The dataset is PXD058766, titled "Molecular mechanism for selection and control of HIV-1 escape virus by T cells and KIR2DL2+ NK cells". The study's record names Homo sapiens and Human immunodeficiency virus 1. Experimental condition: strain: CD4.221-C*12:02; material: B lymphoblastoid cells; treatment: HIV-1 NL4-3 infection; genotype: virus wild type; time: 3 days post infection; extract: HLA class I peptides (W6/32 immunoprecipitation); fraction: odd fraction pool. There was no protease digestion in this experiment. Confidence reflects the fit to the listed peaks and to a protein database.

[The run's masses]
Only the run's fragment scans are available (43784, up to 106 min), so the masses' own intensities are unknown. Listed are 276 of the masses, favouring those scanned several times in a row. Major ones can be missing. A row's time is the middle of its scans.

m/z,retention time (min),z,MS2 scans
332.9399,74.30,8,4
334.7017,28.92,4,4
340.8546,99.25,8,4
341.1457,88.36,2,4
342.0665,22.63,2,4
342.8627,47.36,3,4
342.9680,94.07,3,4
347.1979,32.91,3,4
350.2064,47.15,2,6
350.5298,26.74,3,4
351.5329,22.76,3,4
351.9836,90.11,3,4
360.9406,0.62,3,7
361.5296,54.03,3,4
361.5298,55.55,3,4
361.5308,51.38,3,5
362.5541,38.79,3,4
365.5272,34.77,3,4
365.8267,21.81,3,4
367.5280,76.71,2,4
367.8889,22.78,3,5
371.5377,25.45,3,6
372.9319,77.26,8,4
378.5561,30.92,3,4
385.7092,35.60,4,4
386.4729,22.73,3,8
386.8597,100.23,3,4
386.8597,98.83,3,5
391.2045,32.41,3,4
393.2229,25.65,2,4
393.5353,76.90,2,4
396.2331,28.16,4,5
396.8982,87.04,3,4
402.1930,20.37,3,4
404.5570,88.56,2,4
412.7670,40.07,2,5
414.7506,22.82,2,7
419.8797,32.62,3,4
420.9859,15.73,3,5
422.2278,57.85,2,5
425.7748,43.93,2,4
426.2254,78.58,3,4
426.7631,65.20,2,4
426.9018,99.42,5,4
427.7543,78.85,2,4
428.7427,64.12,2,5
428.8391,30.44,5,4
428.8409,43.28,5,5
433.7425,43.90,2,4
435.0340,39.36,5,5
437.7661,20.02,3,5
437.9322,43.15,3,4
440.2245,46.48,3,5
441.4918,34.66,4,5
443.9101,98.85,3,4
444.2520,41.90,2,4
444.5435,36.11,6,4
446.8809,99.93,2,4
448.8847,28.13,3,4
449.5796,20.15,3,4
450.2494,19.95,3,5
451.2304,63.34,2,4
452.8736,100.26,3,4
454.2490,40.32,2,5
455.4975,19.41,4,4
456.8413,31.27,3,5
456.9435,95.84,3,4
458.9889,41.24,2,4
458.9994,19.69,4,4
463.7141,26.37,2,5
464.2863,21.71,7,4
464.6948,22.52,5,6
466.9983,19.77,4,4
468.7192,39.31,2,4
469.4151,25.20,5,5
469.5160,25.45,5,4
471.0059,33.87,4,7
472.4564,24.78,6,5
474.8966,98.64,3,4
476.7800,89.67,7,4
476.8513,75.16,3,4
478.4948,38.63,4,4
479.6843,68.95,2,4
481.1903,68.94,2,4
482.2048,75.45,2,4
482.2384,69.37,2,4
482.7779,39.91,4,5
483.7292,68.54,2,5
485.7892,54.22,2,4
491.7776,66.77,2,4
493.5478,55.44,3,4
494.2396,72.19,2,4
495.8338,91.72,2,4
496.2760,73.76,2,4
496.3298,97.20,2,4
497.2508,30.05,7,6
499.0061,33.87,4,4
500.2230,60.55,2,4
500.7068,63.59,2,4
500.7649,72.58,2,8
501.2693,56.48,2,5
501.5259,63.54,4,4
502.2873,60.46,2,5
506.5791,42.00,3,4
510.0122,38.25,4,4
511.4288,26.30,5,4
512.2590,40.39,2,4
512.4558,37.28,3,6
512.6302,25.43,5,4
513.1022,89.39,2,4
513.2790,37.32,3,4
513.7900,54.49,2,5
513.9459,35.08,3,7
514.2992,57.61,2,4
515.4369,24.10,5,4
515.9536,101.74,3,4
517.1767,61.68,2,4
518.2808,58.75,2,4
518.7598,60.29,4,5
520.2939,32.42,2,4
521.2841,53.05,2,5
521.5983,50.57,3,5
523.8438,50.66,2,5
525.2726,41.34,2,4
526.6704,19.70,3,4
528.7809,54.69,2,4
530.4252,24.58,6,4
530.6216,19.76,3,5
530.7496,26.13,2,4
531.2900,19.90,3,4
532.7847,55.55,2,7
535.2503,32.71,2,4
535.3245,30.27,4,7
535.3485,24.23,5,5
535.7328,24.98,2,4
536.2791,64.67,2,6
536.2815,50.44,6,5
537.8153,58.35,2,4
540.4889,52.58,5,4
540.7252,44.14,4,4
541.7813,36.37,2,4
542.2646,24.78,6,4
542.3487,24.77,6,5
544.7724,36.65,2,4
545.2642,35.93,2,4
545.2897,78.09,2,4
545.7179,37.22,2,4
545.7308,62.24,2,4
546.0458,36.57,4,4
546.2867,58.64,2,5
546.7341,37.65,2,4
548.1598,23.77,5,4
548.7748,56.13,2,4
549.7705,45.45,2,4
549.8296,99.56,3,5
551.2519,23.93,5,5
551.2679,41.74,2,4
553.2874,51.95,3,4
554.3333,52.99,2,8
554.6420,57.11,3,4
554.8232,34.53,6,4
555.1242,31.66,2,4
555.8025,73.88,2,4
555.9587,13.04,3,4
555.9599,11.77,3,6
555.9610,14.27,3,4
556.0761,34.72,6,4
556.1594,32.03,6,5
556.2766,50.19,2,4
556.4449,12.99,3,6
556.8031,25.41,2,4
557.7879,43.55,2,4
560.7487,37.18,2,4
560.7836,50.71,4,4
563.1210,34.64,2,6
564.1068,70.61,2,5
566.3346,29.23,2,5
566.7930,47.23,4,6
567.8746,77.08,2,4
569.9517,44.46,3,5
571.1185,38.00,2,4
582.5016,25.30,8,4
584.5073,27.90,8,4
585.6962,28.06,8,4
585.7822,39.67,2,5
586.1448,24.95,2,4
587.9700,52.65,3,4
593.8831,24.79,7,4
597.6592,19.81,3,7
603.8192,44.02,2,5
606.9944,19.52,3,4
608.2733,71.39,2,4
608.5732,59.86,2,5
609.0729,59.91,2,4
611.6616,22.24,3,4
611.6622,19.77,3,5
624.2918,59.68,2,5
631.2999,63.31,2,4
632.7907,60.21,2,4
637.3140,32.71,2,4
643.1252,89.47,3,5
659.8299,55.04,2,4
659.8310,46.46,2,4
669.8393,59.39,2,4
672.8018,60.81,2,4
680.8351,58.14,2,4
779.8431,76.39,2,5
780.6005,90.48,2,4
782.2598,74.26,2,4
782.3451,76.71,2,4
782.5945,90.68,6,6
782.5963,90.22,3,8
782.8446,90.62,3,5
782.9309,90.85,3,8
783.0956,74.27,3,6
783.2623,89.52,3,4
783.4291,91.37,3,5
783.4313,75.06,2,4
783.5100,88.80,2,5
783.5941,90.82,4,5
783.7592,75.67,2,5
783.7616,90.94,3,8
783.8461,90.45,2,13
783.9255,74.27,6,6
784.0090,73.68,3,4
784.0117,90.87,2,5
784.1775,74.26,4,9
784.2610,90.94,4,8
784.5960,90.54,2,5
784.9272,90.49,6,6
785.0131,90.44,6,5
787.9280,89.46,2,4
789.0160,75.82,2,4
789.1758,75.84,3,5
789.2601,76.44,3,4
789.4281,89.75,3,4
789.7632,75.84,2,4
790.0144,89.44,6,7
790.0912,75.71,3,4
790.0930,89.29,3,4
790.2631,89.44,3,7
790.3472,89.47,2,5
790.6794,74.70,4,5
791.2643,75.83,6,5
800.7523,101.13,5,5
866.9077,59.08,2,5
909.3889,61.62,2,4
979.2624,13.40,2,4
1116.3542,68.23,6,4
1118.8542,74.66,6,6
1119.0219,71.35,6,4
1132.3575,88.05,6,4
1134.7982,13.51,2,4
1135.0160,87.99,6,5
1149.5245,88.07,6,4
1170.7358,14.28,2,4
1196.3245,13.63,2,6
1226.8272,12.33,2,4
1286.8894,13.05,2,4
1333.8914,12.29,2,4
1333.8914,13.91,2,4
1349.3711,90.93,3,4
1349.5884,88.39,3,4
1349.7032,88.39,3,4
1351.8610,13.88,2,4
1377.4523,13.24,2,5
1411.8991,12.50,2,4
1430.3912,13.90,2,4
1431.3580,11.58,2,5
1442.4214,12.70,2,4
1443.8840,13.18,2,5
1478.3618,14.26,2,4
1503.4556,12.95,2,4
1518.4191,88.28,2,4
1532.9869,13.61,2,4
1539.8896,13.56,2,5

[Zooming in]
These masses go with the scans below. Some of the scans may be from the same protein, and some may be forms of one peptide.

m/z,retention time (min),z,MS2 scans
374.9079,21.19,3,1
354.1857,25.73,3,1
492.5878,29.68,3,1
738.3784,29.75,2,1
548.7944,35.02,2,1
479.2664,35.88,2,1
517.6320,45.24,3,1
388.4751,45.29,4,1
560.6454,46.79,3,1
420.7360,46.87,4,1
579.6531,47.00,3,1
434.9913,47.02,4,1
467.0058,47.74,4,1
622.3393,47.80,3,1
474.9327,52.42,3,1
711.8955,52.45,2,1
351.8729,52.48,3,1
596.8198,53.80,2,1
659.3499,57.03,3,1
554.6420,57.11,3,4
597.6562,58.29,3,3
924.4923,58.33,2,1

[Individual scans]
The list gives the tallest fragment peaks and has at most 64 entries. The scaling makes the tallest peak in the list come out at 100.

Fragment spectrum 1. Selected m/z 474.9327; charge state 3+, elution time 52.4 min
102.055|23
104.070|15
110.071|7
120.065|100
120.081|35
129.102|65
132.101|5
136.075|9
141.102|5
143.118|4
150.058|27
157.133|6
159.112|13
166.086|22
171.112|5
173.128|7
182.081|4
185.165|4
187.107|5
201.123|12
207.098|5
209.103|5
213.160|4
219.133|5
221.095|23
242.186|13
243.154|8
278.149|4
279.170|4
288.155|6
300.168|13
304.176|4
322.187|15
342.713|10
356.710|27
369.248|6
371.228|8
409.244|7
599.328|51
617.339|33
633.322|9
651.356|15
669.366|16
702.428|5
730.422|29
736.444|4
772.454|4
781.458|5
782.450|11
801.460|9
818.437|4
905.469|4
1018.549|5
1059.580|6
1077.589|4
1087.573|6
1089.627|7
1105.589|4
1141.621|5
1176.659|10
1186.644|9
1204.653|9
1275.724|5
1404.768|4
Candidate: LKEFDGKSLVSVT
Certainty: 0.99
Protein: Heat shock protein HSP 90-beta (HSP90AB1, P08238) (or a close relative)
Peak annotations:
120.07,y_1
219.13,y_2
242.19,b_2
371.23,b_3
633.32,b_5
818.44,b_7
905.47,b_8
1018.55,b_9
1204.65,b_11
102.06,y_1-H2O
201.12,y_2-H2O
288.16,y_3-H2O
772.45,y_8-H2O
1186.64,b_11-H2O
1176.66,a_11
120.08,immonium F

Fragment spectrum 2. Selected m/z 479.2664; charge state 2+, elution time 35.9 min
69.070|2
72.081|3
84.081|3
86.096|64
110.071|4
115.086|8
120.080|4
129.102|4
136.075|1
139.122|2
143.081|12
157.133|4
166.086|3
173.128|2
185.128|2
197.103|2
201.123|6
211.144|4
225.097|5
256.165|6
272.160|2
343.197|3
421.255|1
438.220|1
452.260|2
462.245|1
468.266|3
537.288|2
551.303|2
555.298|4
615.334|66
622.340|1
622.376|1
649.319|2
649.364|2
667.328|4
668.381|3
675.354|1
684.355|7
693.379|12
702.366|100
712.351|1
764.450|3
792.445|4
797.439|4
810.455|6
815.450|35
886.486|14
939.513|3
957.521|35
Candidate: AAISHGRVF
Certainty: 0.99
Protein: Large ribosomal subunit protein bL17m (MRPL17, Q9NRX2)
Peak annotations:
166.09,y_1
421.26,y_3
615.33,y_5
702.37,y_6
815.45,y_7
886.49,y_8
143.08,b_2
256.17,b_3
343.20,b_4
693.38,b_7
792.45,b_8
684.36,y_6-H2O
797.44,y_7-H2O
462.25,b_5-H2O
115.09,a_2
764.45,a_8
957.52,precursor
157.13,AI-CO internal
173.13,IS-CO internal
185.13,AI internal
197.10,SH-CO internal
201.12,IS internal
225.10,SH internal
272.16,AIS internal
438.22,SHGR internal
72.08,immonium V
86.10,immonium L/I
110.07,immonium H
120.08,immonium F

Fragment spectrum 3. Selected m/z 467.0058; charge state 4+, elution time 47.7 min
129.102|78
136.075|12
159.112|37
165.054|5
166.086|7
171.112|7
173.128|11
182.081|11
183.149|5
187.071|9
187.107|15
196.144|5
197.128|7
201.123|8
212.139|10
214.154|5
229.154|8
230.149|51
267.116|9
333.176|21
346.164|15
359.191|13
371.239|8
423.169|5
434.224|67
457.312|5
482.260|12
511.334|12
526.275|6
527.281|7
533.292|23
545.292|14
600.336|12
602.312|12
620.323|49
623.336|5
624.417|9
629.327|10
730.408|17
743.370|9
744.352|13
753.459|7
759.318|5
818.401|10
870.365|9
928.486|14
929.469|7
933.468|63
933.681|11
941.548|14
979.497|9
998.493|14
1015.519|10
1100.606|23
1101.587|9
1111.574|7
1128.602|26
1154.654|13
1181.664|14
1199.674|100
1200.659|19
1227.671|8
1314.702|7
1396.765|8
Candidate: QLKEFDGKSLVSVTKEG
Certainty: 0.90
Protein: Heat shock protein HSP 90-beta (HSP90AB1, P08238) (or a close relative)
Peak annotations:
333.18,y_3
434.22,y_4
533.29,y_5
620.32,y_6
818.40,b_7
187.07,y_2-H2O
602.31,y_6-H2O
482.26,b_4-NH3
629.33,b_5-NH3
743.37,b_6-H2O
744.35,b_6-NH3
928.49,b_8-H2O
929.47,b_8-NH3
1015.52,b_9-H2O
1128.60,b_10-H2O
1227.67,b_11-H2O
1314.70,b_12-H2O
214.15,a_2
359.19,TKE internal

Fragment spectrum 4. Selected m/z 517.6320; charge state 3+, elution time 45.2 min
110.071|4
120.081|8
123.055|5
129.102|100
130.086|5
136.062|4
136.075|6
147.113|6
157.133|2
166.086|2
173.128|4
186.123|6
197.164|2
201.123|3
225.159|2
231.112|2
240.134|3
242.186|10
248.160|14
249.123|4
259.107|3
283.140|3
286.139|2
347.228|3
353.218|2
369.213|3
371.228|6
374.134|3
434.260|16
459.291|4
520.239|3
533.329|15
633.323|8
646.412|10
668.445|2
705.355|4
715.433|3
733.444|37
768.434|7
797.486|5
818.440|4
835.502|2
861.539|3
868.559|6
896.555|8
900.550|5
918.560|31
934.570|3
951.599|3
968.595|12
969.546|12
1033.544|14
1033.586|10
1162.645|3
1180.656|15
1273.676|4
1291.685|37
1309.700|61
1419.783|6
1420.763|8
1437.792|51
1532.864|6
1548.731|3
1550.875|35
Against scan 1, this peptide measures about 128.10 Da heavier. Shared peaks include scan 1's b_2, b_3, b_5 and b_7. Shifted by that mass: scan 1's y_1 to 248.16 (y_2 here), y_2 to 347.23 (y_3 here).
Candidate: LKEFDGKSLVSVTK
Certainty: 0.99
Protein: Heat shock protein HSP 90-beta (HSP90AB1, P08238) (or a close relative)
Peak annotations:
147.11,y_1
248.16,y_2
347.23,y_3
434.26,y_4
533.33,y_5
646.41,y_6
733.44,y_7
861.54,y_8
918.56,y_9
1033.59,y_10
1180.66,y_11
1309.70,y_12
1437.79,y_13
242.19,b_2
371.23,b_3
633.32,b_5
818.44,b_7
129.10,y_1-H2O
130.09,y_1-NH3
715.43,y_7-H2O
900.55,y_9-H2O
1162.65,y_11-H2O
1291.69,y_12-H2O
1419.78,y_13-H2O
1420.76,y_13-NH3
225.16,b_2-NH3
353.22,b_3-H2O
1550.88,precursor
173.13,SL-CO internal
186.12,GK internal
201.12,SL internal
520.24,KEFD internal
120.08,immonium F

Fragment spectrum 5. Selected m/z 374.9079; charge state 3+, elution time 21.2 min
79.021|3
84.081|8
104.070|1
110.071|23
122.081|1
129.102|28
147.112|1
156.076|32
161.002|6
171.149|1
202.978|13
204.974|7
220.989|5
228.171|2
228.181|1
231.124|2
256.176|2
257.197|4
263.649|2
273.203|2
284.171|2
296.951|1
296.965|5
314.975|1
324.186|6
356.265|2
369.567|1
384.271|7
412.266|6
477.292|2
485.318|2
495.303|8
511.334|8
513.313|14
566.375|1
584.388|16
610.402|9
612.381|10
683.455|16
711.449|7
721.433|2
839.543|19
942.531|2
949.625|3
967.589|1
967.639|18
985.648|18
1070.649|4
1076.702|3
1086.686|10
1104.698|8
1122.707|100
Candidate: RVKEVVKKH
Certainty: 0.99
Protein: Heat shock protein HSP 90-beta (HSP90AB1, P08238) (or a close relative)
Peak annotations:
156.08,y_1
284.17,y_2
412.27,y_3
511.33,y_4
610.40,y_5
256.18,b_2
384.27,b_3
513.31,b_4
612.38,b_5
711.45,b_6
839.54,b_7
967.64,b_8
721.43,y_6-H2O
495.30,b_4-H2O
949.63,b_8-H2O
228.18,a_2
485.32,a_4
584.39,a_5
683.46,a_6
1122.71,precursor
356.27,VKK internal
84.08,immonium K-NH3
110.07,immonium H

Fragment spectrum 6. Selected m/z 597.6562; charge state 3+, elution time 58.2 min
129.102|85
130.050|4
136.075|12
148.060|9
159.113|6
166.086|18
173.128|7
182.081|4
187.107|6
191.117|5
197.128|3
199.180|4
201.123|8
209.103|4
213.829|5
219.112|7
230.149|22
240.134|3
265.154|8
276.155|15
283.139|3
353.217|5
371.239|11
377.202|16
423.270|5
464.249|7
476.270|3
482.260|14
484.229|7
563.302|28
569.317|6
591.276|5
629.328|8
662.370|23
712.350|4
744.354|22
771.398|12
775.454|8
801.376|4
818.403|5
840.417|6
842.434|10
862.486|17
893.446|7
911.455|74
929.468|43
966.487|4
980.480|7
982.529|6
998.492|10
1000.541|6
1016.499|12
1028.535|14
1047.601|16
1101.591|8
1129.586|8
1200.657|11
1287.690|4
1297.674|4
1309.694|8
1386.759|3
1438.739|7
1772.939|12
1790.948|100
Candidate: [Gln->pyro-Glu]-QLKEFDGKSLVSVTKE
Certainty: 0.99
Protein: Heat shock protein HSP 90-beta (HSP90AB1, P08238) (or a close relative)
Peak annotations:
148.06,y_1
276.16,y_2
377.20,y_3
476.27,y_4
563.30,y_5
662.37,y_6
775.45,y_7
862.49,y_8
1047.60,y_10
1309.69,y_12
1438.74,y_13
353.22,b_3
482.26,b_4
629.33,b_5
744.35,b_6
801.38,b_7
929.47,b_8
1016.50,b_9
1129.59,b_10
130.05,y_1-H2O
464.25,b_4-H2O
911.46,b_8-H2O
998.49,b_9-H2O
1297.67,b_12-H2O
197.13,a_2
1101.59,a_10
1790.95,precursor
159.11,VS-CO internal
173.13,SL-CO internal
187.11,VS internal
201.12,SL internal
230.15,TK internal

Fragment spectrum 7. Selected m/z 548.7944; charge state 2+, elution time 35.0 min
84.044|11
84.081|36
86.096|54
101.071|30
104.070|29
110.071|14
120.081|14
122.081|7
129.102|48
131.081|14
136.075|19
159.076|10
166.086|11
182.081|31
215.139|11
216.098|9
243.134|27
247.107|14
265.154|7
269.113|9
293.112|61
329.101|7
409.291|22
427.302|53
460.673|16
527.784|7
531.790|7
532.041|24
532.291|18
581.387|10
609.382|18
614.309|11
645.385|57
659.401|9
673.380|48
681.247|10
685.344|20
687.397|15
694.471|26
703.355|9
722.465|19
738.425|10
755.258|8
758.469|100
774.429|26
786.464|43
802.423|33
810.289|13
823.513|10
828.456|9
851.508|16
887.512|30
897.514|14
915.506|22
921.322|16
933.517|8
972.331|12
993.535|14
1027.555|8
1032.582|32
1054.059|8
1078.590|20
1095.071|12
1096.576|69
Candidate: RAKM[Oxidation]AVIEY
Certainty: 0.90
Protein: Large ribosomal subunit protein bL17m (MRPL17, Q9NRX2)
Peak annotations:
182.08,y_1
673.38,b_6
786.46,b_7
915.51,b_8
293.11,y_2-H2O
243.13,b_4-H2O++
609.38,b_6-CH4SO
722.47,b_7-CH4SO
851.51,b_8-CH4SO
897.51,b_8-H2O
645.39,a_6
758.47,a_7
887.51,a_8
1096.58,precursor
84.04,immonium E-H2O
84.08,immonium K-NH3
86.10,immonium L/I
136.08,immonium Y

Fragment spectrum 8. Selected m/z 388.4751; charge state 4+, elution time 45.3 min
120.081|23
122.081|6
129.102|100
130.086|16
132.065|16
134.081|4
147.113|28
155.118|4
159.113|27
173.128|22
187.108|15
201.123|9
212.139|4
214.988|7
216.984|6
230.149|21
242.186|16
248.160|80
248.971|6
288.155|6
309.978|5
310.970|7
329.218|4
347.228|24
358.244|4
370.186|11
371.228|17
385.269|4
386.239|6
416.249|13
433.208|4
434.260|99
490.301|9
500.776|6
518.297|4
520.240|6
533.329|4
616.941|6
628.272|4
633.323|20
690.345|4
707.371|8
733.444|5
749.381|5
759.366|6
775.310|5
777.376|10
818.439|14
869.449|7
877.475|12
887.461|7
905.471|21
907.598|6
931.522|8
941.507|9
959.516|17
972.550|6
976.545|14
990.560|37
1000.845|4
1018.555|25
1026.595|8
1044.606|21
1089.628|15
Same neutral mass as scan 4, at another charge and at about the same time. Recurring here: scan 4's b_5, b_7, y_1, y_2, y_3, y_4, y_5 and y_7.
Candidate: LKEFDGKSLVSVTK
Certainty: 0.99
Protein: Heat shock protein HSP 90-beta (HSP90AB1, P08238) (or a close relative)
Peak annotations:
147.11,y_1
248.16,y_2
347.23,y_3
434.26,y_4
533.33,y_5
733.44,y_7
242.19,b_2
371.23,b_3
518.30,b_4
633.32,b_5
690.35,b_6
818.44,b_7
905.47,b_8
1018.56,b_9
129.10,y_1-H2O
130.09,y_1-NH3
230.15,y_2-H2O
329.22,y_3-H2O
416.25,y_4-H2O
887.46,b_8-H2O
500.78,b_9-H2O++
490.30,a_4
877.48,a_8
990.56,a_9
159.11,VS-CO internal
173.13,SL-CO internal
187.11,VS internal
201.12,SL internal
288.16,SVT internal
386.24,GKSL internal
520.24,KEFD internal
120.08,immonium F

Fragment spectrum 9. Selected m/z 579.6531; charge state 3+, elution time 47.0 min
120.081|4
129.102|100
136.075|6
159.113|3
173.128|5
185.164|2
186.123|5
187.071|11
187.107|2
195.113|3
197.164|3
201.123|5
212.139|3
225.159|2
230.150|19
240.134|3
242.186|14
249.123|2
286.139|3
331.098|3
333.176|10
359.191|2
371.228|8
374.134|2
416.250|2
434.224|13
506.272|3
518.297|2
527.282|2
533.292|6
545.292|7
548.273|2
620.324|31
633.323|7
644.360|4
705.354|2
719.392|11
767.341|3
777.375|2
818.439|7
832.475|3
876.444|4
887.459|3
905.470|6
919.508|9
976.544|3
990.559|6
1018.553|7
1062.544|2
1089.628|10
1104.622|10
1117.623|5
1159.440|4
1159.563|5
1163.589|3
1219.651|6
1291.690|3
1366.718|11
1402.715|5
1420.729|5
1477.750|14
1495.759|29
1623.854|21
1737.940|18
Against scan 3, the neutral mass is about 128.06 Da lighter. The peaks in common include that scan's y_3, y_4, y_5 and y_6.
Candidate: LKEFDGKSLVSVTKEG
Certainty: 0.99
Protein: Heat shock protein HSP 90-beta (HSP90AB1, P08238) (or a close relative)
Peak annotations:
333.18,y_3
434.22,y_4
533.29,y_5
620.32,y_6
719.39,y_7
832.48,y_8
919.51,y_9
1104.62,y_11
1219.65,y_12
1366.72,y_13
1495.76,y_14
1623.85,y_15
242.19,b_2
371.23,b_3
518.30,b_4
633.32,b_5
818.44,b_7
905.47,b_8
1018.55,b_9
1117.62,b_10
187.07,y_2-H2O
1477.75,y_14-H2O
225.16,b_2-NH3
887.46,b_8-H2O
990.56,a_9
1089.63,a_10
159.11,VS-CO internal
173.13,SL-CO internal
186.12,GK internal
187.11,VS internal
201.12,SL internal
212.14,TK-H2O internal
230.15,TK internal
359.19,TKE internal
416.25,SVTK internal
120.08,immonium F

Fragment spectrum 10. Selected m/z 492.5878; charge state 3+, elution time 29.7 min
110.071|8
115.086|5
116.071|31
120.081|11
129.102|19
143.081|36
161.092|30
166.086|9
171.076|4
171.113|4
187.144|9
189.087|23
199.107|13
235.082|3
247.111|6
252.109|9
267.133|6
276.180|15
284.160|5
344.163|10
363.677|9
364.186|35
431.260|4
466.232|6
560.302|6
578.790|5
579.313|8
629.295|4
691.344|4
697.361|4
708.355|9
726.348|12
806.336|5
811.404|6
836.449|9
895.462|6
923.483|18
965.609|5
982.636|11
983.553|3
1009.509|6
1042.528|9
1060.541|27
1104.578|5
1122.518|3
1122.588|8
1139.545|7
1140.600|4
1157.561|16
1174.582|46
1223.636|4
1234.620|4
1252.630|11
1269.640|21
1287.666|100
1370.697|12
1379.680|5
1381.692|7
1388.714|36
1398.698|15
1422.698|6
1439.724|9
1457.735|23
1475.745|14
Candidate: STINHSKESKPTF
Certainty: 0.99
Protein: SLAM family member 6 (SLAMF6, Q96DU3)
Peak annotations:
166.09,y_1
267.13,y_2
364.19,y_3
579.31,y_5
708.36,y_6
836.45,y_7
923.48,y_8
1060.54,y_9
1174.58,y_10
1287.67,y_11
1388.71,y_12
189.09,b_2
1042.53,y_9-H2O
1157.56,y_10-NH3
578.79,y_10-H2O++
1370.70,y_12-H2O
171.08,b_2-H2O
284.16,b_3-H2O
161.09,a_2
1475.75,precursor
171.11,PT-CO internal
199.11,PT internal
252.11,NH internal
110.07,immonium H
120.08,immonium F

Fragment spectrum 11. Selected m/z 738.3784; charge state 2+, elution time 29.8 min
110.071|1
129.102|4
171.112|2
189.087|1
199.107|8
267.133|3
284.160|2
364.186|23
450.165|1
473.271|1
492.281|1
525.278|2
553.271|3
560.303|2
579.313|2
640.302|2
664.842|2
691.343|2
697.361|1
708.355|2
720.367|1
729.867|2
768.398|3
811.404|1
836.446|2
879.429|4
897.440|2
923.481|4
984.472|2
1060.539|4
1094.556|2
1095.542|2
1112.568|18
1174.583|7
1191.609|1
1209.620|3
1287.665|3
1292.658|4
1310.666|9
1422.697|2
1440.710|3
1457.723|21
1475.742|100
Same neutral mass as scan 10, in a different charge state and at about the same time. The peaks in common include scan 10's y_3, y_5, y_6, y_7, y_8, y_9, y_10 and y_11.
Candidate: STINHSKESKPTF
Certainty: 0.99
Protein: SLAM family member 6 (SLAMF6, Q96DU3)
Peak annotations:
267.13,y_2
364.19,y_3
492.28,y_4
579.31,y_5
708.36,y_6
836.45,y_7
923.48,y_8
1060.54,y_9
1174.58,y_10
1287.67,y_11
189.09,b_2
553.27,b_5
640.30,b_6
768.40,b_7
897.44,b_8
984.47,b_9
1112.57,b_10
1209.62,b_11
1310.67,b_12
284.16,b_3-H2O
879.43,b_8-H2O
1094.56,b_10-H2O
1095.54,b_10-NH3
1191.61,b_11-H2O
1292.66,b_12-H2O
525.28,a_5
729.87,precursor-NH3++
1475.74,precursor
171.11,PT-CO internal
199.11,PT internal
473.27,KESK internal
110.07,immonium H

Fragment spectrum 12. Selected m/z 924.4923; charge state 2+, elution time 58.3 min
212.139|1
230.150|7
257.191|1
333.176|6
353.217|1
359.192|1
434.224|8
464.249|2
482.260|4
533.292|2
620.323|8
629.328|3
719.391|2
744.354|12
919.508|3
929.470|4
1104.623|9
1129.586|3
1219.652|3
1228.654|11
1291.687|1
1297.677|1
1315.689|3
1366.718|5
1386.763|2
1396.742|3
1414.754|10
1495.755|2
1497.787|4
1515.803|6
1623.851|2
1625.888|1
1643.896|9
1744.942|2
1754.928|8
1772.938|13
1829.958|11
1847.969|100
Relative to scan 3, this peptide measures about 17.02 Da lighter. Shared peaks include that scan's y_3, y_4, y_5 and y_6.
Candidate: [Gln->pyro-Glu]-QLKEFDGKSLVSVTKEG
Certainty: 0.99
Protein: Heat shock protein HSP 90-beta (HSP90AB1, P08238) (or a close relative)
Peak annotations:
333.18,y_3
434.22,y_4
533.29,y_5
620.32,y_6
719.39,y_7
919.51,y_9
1104.62,y_11
1219.65,y_12
1366.72,y_13
1495.76,y_14
1623.85,y_15
353.22,b_3
482.26,b_4
629.33,b_5
744.35,b_6
929.47,b_8
1129.59,b_10
1228.65,b_11
1315.69,b_12
1414.75,b_13
1515.80,b_14
1643.90,b_15
1772.94,b_16
464.25,b_4-H2O
1297.68,b_12-H2O
1396.74,b_13-H2O
1497.79,b_14-H2O
1625.89,b_15-H2O
1754.93,b_16-H2O
1386.76,a_13
1744.94,a_16
1847.97,precursor
212.14,TK-H2O internal
230.15,TK internal
359.19,TKE internal

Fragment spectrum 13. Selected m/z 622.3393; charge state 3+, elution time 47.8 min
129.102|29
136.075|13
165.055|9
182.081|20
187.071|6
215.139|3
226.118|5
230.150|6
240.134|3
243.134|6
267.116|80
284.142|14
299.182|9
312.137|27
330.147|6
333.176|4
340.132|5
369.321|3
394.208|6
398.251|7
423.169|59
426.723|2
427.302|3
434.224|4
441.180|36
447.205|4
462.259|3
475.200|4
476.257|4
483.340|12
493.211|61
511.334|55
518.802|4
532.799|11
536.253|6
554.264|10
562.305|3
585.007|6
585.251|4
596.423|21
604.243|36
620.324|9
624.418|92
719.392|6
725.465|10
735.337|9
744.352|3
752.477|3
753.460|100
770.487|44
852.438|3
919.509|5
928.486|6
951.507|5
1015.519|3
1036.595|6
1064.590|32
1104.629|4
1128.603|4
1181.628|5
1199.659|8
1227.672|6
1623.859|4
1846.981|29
Same neutral mass as scan 3, at another charge and at about the same time. The peaks in common include that scan's y_3, y_4 and y_6.
Candidate: QLKEFDGKSLVSVTKEG
Certainty: 0.90
Protein: Heat shock protein HSP 90-beta (HSP90AB1, P08238) (or a close relative)
Peak annotations:
333.18,y_3
434.22,y_4
620.32,y_6
719.39,y_7
919.51,y_9
1104.63,y_11
1623.86,y_15
187.07,y_2-H2O
744.35,b_6-NH3
928.49,b_8-H2O
1015.52,b_9-H2O
1128.60,b_10-H2O
1227.67,b_11-H2O

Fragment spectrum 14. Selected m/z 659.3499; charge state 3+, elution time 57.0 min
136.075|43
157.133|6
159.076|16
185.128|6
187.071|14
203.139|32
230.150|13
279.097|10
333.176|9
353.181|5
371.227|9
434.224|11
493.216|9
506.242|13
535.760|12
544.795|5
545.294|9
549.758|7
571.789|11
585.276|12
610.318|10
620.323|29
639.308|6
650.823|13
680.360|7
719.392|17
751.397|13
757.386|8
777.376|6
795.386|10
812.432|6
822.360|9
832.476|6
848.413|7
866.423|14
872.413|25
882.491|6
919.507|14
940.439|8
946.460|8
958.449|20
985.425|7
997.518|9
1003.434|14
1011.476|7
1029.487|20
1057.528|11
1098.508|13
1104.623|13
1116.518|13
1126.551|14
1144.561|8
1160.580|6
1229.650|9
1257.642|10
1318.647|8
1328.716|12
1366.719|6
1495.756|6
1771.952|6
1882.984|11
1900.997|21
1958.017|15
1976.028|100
Against scan 12, this peptide measures about 128.06 Da heavier. Shared peaks include scan 12's y_3, y_4, y_6, y_7, y_9, y_11, y_13 and y_14. Moved by the same mass: that scan's b_4 to 610.32 (b_5 here), b_5 to 757.39 (b_6 here), b_6 to 872.41 (b_7 here), b_8 to 1057.53 (b_9 here), b_10 to 1257.64 (b_11 here).
Candidate: [Gln->pyro-Glu]-QQLKEFDGKSLVSVTKEG
Certainty: 0.99
Protein: Heat shock protein HSP 90-beta (HSP90AB1, P08238) (or a close relative)
Peak annotations:
333.18,y_3
434.22,y_4
620.32,y_6
719.39,y_7
832.48,y_8
919.51,y_9
1104.62,y_11
1366.72,y_13
1495.76,y_14
812.43,y_15++
353.18,b_3
610.32,b_5
757.39,b_6
872.41,b_7
1057.53,b_9
1144.56,b_10
1257.64,b_11
1771.95,b_16
1901.00,b_17
187.07,y_2-H2O
1126.55,b_10-H2O
1882.98,b_17-H2O
1229.65,a_11
1976.03,precursor
371.23,LKE internal

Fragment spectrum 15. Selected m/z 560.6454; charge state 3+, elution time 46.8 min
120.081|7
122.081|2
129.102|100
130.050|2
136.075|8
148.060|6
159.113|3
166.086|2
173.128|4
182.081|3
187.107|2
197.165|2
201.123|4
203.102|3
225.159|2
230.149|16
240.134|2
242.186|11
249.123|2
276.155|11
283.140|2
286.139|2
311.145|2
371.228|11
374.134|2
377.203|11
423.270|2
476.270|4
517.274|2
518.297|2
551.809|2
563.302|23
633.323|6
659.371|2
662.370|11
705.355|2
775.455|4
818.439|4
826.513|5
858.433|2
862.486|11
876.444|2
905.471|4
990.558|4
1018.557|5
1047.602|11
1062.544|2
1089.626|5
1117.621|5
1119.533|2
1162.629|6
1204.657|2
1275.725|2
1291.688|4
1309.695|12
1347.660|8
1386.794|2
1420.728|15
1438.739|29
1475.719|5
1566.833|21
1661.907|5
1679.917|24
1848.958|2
Compared with scan 9, this peptide measures about 57.02 Da lighter. Recurring here: that scan's b_2, b_3, b_4, b_5, b_7, b_8, b_9 and b_10. Shifted by that mass: scan 9's y_3 to 276.16 (y_2 here), y_4 to 377.20 (y_3 here), y_5 to 476.27 (y_4 here), y_6 to 563.30 (y_5 here), y_7 to 662.37 (y_6 here).
Candidate: LKEFDGKSLVSVTKE
Certainty: 0.99
Protein: Heat shock protein HSP 90-beta (HSP90AB1, P08238) (or a close relative)
Peak annotations:
148.06,y_1
276.16,y_2
377.20,y_3
476.27,y_4
563.30,y_5
662.37,y_6
775.46,y_7
862.49,y_8
1047.60,y_10
1162.63,y_11
1309.70,y_12
1438.74,y_13
1566.83,y_14
242.19,b_2
371.23,b_3
518.30,b_4
633.32,b_5
818.44,b_7
905.47,b_8
1018.56,b_9
1117.62,b_10
1204.66,b_11
130.05,y_1-H2O
1291.69,y_12-H2O
1420.73,y_13-H2O
225.16,b_2-NH3
990.56,a_9
1089.63,a_10
1679.92,precursor
159.11,VS-CO internal
173.13,SL-CO internal
187.11,VS internal
201.12,SL internal
230.15,TK internal
120.08,immonium F

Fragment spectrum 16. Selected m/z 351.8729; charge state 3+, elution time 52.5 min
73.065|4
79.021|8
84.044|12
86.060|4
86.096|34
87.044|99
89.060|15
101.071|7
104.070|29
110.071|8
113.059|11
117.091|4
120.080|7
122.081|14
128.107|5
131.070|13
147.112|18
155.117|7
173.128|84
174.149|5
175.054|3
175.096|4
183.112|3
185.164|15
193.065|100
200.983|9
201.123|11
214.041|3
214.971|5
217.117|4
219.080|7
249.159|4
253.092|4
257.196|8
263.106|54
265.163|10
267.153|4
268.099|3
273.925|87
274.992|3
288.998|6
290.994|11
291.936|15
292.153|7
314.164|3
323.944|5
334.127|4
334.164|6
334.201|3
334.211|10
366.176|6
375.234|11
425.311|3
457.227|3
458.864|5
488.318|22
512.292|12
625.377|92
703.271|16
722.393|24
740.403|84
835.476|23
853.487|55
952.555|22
Candidate: TVIDHLRSL
Certainty: 0.99
Protein: Dimethyladenosine transferase 2, mitochondrial (TFB2M, Q9H5Q4)
Peak annotations:
375.23,y_3
488.32,y_4
625.38,y_5
740.40,y_6
853.49,y_7
952.56,y_8
201.12,b_2
835.48,b_7
722.39,y_6-H2O
183.11,b_2-H2O
173.13,a_2
253.09,DH internal
366.18,IDH internal
86.10,immonium L/I
110.07,immonium H

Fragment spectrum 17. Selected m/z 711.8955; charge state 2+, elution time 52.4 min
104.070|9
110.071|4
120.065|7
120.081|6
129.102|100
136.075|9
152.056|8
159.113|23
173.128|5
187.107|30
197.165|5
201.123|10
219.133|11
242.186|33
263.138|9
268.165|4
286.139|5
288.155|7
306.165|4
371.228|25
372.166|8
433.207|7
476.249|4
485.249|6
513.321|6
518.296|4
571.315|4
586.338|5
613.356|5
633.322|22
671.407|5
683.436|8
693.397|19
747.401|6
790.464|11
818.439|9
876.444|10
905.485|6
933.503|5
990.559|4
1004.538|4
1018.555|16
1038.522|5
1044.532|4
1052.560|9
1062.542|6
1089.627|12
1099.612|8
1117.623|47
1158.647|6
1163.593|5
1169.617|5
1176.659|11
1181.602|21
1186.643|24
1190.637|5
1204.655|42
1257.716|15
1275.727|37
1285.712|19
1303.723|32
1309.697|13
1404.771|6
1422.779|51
The same neutral mass as scan 1, in a different charge state and at about the same time. Shared peaks include that scan's b_2, b_3, b_5, b_7, b_9, b_11, y_1 and y_2.
Candidate: LKEFDGKSLVSVT
Certainty: 0.99
Protein: Heat shock protein HSP 90-beta (HSP90AB1, P08238) (or a close relative)
Peak annotations:
120.07,y_1
219.13,y_2
306.17,y_3
790.46,y_8
1052.56,y_10
1181.60,y_11
1309.70,y_12
242.19,b_2
371.23,b_3
518.30,b_4
633.32,b_5
818.44,b_7
1018.56,b_9
1117.62,b_10
1204.66,b_11
1303.72,b_12
201.12,y_2-H2O
288.16,y_3-H2O
1163.59,y_11-H2O
1099.61,b_10-H2O
1186.64,b_11-H2O
1285.71,b_12-H2O
990.56,a_9
1089.63,a_10
1176.66,a_11
1275.73,a_12
1422.78,precursor
159.11,VS-CO internal
187.11,VS internal
120.08,immonium F

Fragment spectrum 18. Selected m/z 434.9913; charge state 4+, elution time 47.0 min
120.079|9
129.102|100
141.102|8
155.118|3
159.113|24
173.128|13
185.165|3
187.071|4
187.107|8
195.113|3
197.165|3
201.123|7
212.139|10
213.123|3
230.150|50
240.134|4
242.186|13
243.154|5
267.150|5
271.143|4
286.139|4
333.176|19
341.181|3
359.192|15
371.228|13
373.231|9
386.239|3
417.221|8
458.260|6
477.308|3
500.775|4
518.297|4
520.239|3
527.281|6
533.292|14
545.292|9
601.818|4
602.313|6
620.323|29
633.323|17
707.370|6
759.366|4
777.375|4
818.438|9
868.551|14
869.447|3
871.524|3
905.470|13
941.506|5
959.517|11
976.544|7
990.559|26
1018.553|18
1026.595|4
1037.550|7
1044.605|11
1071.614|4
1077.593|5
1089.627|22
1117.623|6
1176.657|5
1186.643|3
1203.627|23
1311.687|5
Same neutral mass as scan 9, at another charge and at about the same time. The peaks in common include scan 9's b_5, b_7, b_8, b_9, b_10, y_3, y_5 and y_6.
Candidate: LKEFDGKSLVSVTKEG
Certainty: 0.98
Protein: Heat shock protein HSP 90-beta (HSP90AB1, P08238) (or a close relative)
Peak annotations:
333.18,y_3
533.29,y_5
267.15,y_5++
620.32,y_6
242.19,b_2
371.23,b_3
518.30,b_4
633.32,b_5
818.44,b_7
905.47,b_8
1018.55,b_9
1117.62,b_10
187.07,y_2-H2O
602.31,y_6-H2O
601.82,y_12-NH3++
500.78,b_9-H2O++
1186.64,b_11-H2O
990.56,a_9
1089.63,a_10
341.18,TKE-H2O internal
359.19,TKE internal
386.24,GKSL internal
458.26,VTKE internal
520.24,KEFD internal
120.08,immonium F

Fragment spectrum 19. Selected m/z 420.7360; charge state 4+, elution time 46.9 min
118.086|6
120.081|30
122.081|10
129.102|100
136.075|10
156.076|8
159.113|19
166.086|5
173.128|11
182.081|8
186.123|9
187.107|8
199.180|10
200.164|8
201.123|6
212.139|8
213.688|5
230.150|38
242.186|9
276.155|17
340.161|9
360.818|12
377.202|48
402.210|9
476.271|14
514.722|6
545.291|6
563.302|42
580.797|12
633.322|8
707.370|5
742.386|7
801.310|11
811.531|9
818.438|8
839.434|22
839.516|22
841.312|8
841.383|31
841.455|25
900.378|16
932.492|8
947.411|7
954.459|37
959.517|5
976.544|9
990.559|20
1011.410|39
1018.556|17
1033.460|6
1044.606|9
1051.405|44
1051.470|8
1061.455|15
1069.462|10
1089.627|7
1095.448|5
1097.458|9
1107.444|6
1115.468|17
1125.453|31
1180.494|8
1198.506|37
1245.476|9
Same neutral mass as scan 15, at another charge and at about the same time. Shared peaks include that scan's b_2, b_5, b_7, b_9, y_2, y_3, y_4 and y_5.
Candidate: LKEFDGKSLVSVTKE
Certainty: 0.99
Protein: Heat shock protein HSP 90-beta (HSP90AB1, P08238) (or a close relative)
Peak annotations:
276.16,y_2
377.20,y_3
476.27,y_4
563.30,y_5
242.19,b_2
633.32,b_5
818.44,b_7
1018.56,b_9
545.29,y_5-H2O
990.56,a_9
120.08,immonium F

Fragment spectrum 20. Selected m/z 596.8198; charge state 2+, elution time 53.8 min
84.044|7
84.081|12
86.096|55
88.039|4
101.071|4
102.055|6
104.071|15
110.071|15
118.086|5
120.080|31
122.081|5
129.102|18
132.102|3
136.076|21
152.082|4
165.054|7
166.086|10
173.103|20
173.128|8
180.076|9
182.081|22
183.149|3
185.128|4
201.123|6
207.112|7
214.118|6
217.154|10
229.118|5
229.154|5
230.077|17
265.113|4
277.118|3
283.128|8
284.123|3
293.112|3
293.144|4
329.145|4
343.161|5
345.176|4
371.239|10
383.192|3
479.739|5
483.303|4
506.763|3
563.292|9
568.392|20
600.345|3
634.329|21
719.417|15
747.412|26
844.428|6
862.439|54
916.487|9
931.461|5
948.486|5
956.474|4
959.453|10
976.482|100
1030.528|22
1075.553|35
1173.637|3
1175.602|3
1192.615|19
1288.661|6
Candidate: FSRATALDNVV
Certainty: 0.99
Protein: SLAM family member 6 (SLAMF6, Q96DU3)
Peak annotations:
118.09,y_1
217.15,y_2
563.29,b_5
634.33,b_6
747.41,b_7
862.44,b_8
976.48,b_9
1075.55,b_10
844.43,b_8-H2O
959.45,b_9-NH3
479.74,b_9-H2O++
207.11,a_2
719.42,a_7
948.49,a_9
185.13,AL internal
201.12,LD-CO internal
214.12,NV internal
229.12,LD internal
230.08,DN internal
329.15,DNV internal
343.16,LDN internal
86.10,immonium L/I
88.04,immonium D
120.08,immonium F

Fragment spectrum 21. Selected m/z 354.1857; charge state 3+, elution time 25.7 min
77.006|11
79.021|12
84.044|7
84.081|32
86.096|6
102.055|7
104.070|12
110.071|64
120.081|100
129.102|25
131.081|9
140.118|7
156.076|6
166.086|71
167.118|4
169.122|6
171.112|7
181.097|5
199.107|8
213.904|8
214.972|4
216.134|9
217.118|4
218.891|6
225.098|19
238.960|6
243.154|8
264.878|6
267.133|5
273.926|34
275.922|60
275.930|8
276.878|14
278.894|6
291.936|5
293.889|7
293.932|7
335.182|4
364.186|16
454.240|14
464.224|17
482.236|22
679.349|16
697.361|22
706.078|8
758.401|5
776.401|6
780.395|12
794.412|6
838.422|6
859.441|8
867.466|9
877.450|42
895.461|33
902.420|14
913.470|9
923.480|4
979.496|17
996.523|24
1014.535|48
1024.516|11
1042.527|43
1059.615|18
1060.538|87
Compared with scan 10, the neutral mass is about 415.21 Da lighter. Shared peaks include scan 10's y_1, y_2, y_3 and y_8.
Candidate: HSKESKPTF
Certainty: 0.99
Protein: SLAM family member 6 (SLAMF6, Q96DU3)
Peak annotations:
166.09,y_1
267.13,y_2
364.19,y_3
923.48,y_8
225.10,b_2
482.24,b_4
697.36,b_6
794.41,b_7
895.46,b_8
335.18,b_3-H2O
464.22,b_4-H2O
679.35,b_6-H2O
776.40,b_7-H2O
877.45,b_8-H2O
454.24,a_4
867.47,a_8
1060.54,precursor
84.04,immonium E-H2O
84.08,immonium K-NH3
102.06,immonium E
110.07,immonium H
120.08,immonium F

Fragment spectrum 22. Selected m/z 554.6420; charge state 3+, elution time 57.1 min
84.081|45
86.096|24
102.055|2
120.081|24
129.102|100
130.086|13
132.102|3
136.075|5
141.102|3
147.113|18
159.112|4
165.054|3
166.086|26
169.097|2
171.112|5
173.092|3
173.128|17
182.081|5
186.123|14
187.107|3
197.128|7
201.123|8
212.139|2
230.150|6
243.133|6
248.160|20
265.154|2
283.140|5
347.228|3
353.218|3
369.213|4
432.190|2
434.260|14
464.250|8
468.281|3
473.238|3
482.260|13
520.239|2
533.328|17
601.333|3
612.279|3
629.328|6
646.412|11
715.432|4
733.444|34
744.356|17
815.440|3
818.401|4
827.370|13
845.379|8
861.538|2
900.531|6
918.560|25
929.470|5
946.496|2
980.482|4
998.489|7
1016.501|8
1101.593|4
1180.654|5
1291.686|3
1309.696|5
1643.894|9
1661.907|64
Against scan 6, the neutral mass is about 129.04 Da lighter. The peaks in common include that scan's b_3, b_4, b_5, b_6, b_8 and b_9. Shifted by that mass: scan 6's y_2 to 147.11 (y_1 here), y_3 to 248.16 (y_2 here), y_4 to 347.23 (y_3 here), y_5 to 434.26 (y_4 here), y_6 to 533.33 (y_5 here).
Candidate: [Gln->pyro-Glu]-QLKEFDGKSLVSVTK
Certainty: 0.99
Protein: Heat shock protein HSP 90-beta (HSP90AB1, P08238) (or a close relative)
Peak annotations:
147.11,y_1
248.16,y_2
347.23,y_3
434.26,y_4
533.33,y_5
646.41,y_6
733.44,y_7
861.54,y_8
918.56,y_9
1180.65,y_11
1309.70,y_12
353.22,b_3
482.26,b_4
629.33,b_5
744.36,b_6
929.47,b_8
1016.50,b_9
129.10,y_1-H2O
130.09,y_1-NH3
230.15,y_2-H2O
715.43,y_7-H2O
1291.69,y_12-H2O
464.25,b_4-H2O
998.49,b_9-H2O
197.13,a_2
601.33,a_5
1661.91,precursor
159.11,VS-CO internal
169.10,VS-H2O internal
173.13,SL-CO internal
186.12,GK internal
187.11,VS internal
201.12,SL internal
520.24,KEFD internal
84.08,immonium K-NH3
86.10,immonium L/I
102.06,immonium E
120.08,immonium F

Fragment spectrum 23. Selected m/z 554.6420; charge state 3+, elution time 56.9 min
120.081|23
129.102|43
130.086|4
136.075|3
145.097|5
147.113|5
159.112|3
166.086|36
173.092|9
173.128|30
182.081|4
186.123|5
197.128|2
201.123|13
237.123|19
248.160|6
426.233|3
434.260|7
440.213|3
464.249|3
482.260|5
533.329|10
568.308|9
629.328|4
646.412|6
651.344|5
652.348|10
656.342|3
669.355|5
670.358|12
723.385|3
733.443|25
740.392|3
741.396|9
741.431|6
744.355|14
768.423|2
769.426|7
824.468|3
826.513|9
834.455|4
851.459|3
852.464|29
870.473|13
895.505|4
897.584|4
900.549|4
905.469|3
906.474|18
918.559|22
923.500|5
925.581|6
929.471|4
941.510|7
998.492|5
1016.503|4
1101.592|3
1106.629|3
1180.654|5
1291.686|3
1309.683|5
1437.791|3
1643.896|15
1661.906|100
Same precursor as scan 22 and at about the same time. Recurring here: scan 22's y_1, y_2, y_4, y_5, y_6, y_7, y_9 and y_11.
Candidate: [Gln->pyro-Glu]-QLKEFDGKSLVSVTK
Certainty: 0.99
Protein: Heat shock protein HSP 90-beta (HSP90AB1, P08238) (or a close relative)
Peak annotations:
147.11,y_1
248.16,y_2
434.26,y_4
533.33,y_5
646.41,y_6
733.44,y_7
918.56,y_9
1180.65,y_11
1437.79,y_13
482.26,b_4
629.33,b_5
744.36,b_6
929.47,b_8
1016.50,b_9
129.10,y_1-H2O
130.09,y_1-NH3
900.55,y_9-H2O
1291.69,y_12-H2O
464.25,b_4-H2O
998.49,b_9-H2O
197.13,a_2
1661.91,precursor
120.08,immonium F

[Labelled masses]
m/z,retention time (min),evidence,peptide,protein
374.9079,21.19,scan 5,RVKEVVKKH,HSP90AB1 (or a close relative)
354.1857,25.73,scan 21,HSKESKPTF,SLAMF6
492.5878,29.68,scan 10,STINHSKESKPTF,SLAMF6
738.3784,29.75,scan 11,STINHSKESKPTF,SLAMF6
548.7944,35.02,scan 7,RAKM[Oxidation]AVIEY,MRPL17
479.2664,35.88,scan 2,AAISHGRVF,MRPL17
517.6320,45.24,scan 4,LKEFDGKSLVSVTK,HSP90AB1 (or a close relative)
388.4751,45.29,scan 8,LKEFDGKSLVSVTK,HSP90AB1 (or a close relative)
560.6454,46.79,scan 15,LKEFDGKSLVSVTKE,HSP90AB1 (or a close relative)
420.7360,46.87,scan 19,LKEFDGKSLVSVTKE,HSP90AB1 (or a close relative)
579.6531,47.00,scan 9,LKEFDGKSLVSVTKEG,HSP90AB1 (or a close relative)
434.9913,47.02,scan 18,LKEFDGKSLVSVTKEG,HSP90AB1 (or a close relative)
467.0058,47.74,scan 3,QLKEFDGKSLVSVTKEG,HSP90AB1 (or a close relative)
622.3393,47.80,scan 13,QLKEFDGKSLVSVTKEG,HSP90AB1 (or a close relative)
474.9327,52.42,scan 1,LKEFDGKSLVSVT,HSP90AB1 (or a close relative)
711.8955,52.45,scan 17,LKEFDGKSLVSVT,HSP90AB1 (or a close relative)
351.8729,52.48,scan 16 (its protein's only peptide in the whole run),TVIDHLRSL,TFB2M (rests on one peptide)
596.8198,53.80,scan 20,FSRATALDNVV,SLAMF6
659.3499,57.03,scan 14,[Gln->pyro-Glu]-QQLKEFDGKSLVSVTKEG,HSP90AB1 (or a close relative)
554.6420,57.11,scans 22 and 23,[Gln->pyro-Glu]-QLKEFDGKSLVSVTK,HSP90AB1 (or a close relative)
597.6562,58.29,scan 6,[Gln->pyro-Glu]-QLKEFDGKSLVSVTKE,HSP90AB1 (or a close relative)
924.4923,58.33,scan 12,[Gln->pyro-Glu]-QLKEFDGKSLVSVTKEG,HSP90AB1 (or a close relative)

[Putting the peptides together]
- Scans 1, 3, 4, 5, 6, 8, 9, 12, 13, 14, 15, 17, 18, 19, 22 and 23: 9 peptides of Heat shock protein HSP 90-beta (HSP90AB1, P08238). These scans cover residues 197-205 and 523-540 of its 724 residues. Each could also come from a close relative.
- Scans 2 and 7: 2 peptides of Large ribosomal subunit protein bL17m (MRPL17, Q9NRX2). These scans cover residues 7-15 and 117-125 of its 175 residues.
- Scans 10, 11, 20 and 21: 3 peptides of SLAM family member 6 (SLAMF6, Q96DU3). These scans cover residues 310-332 of its 332 residues.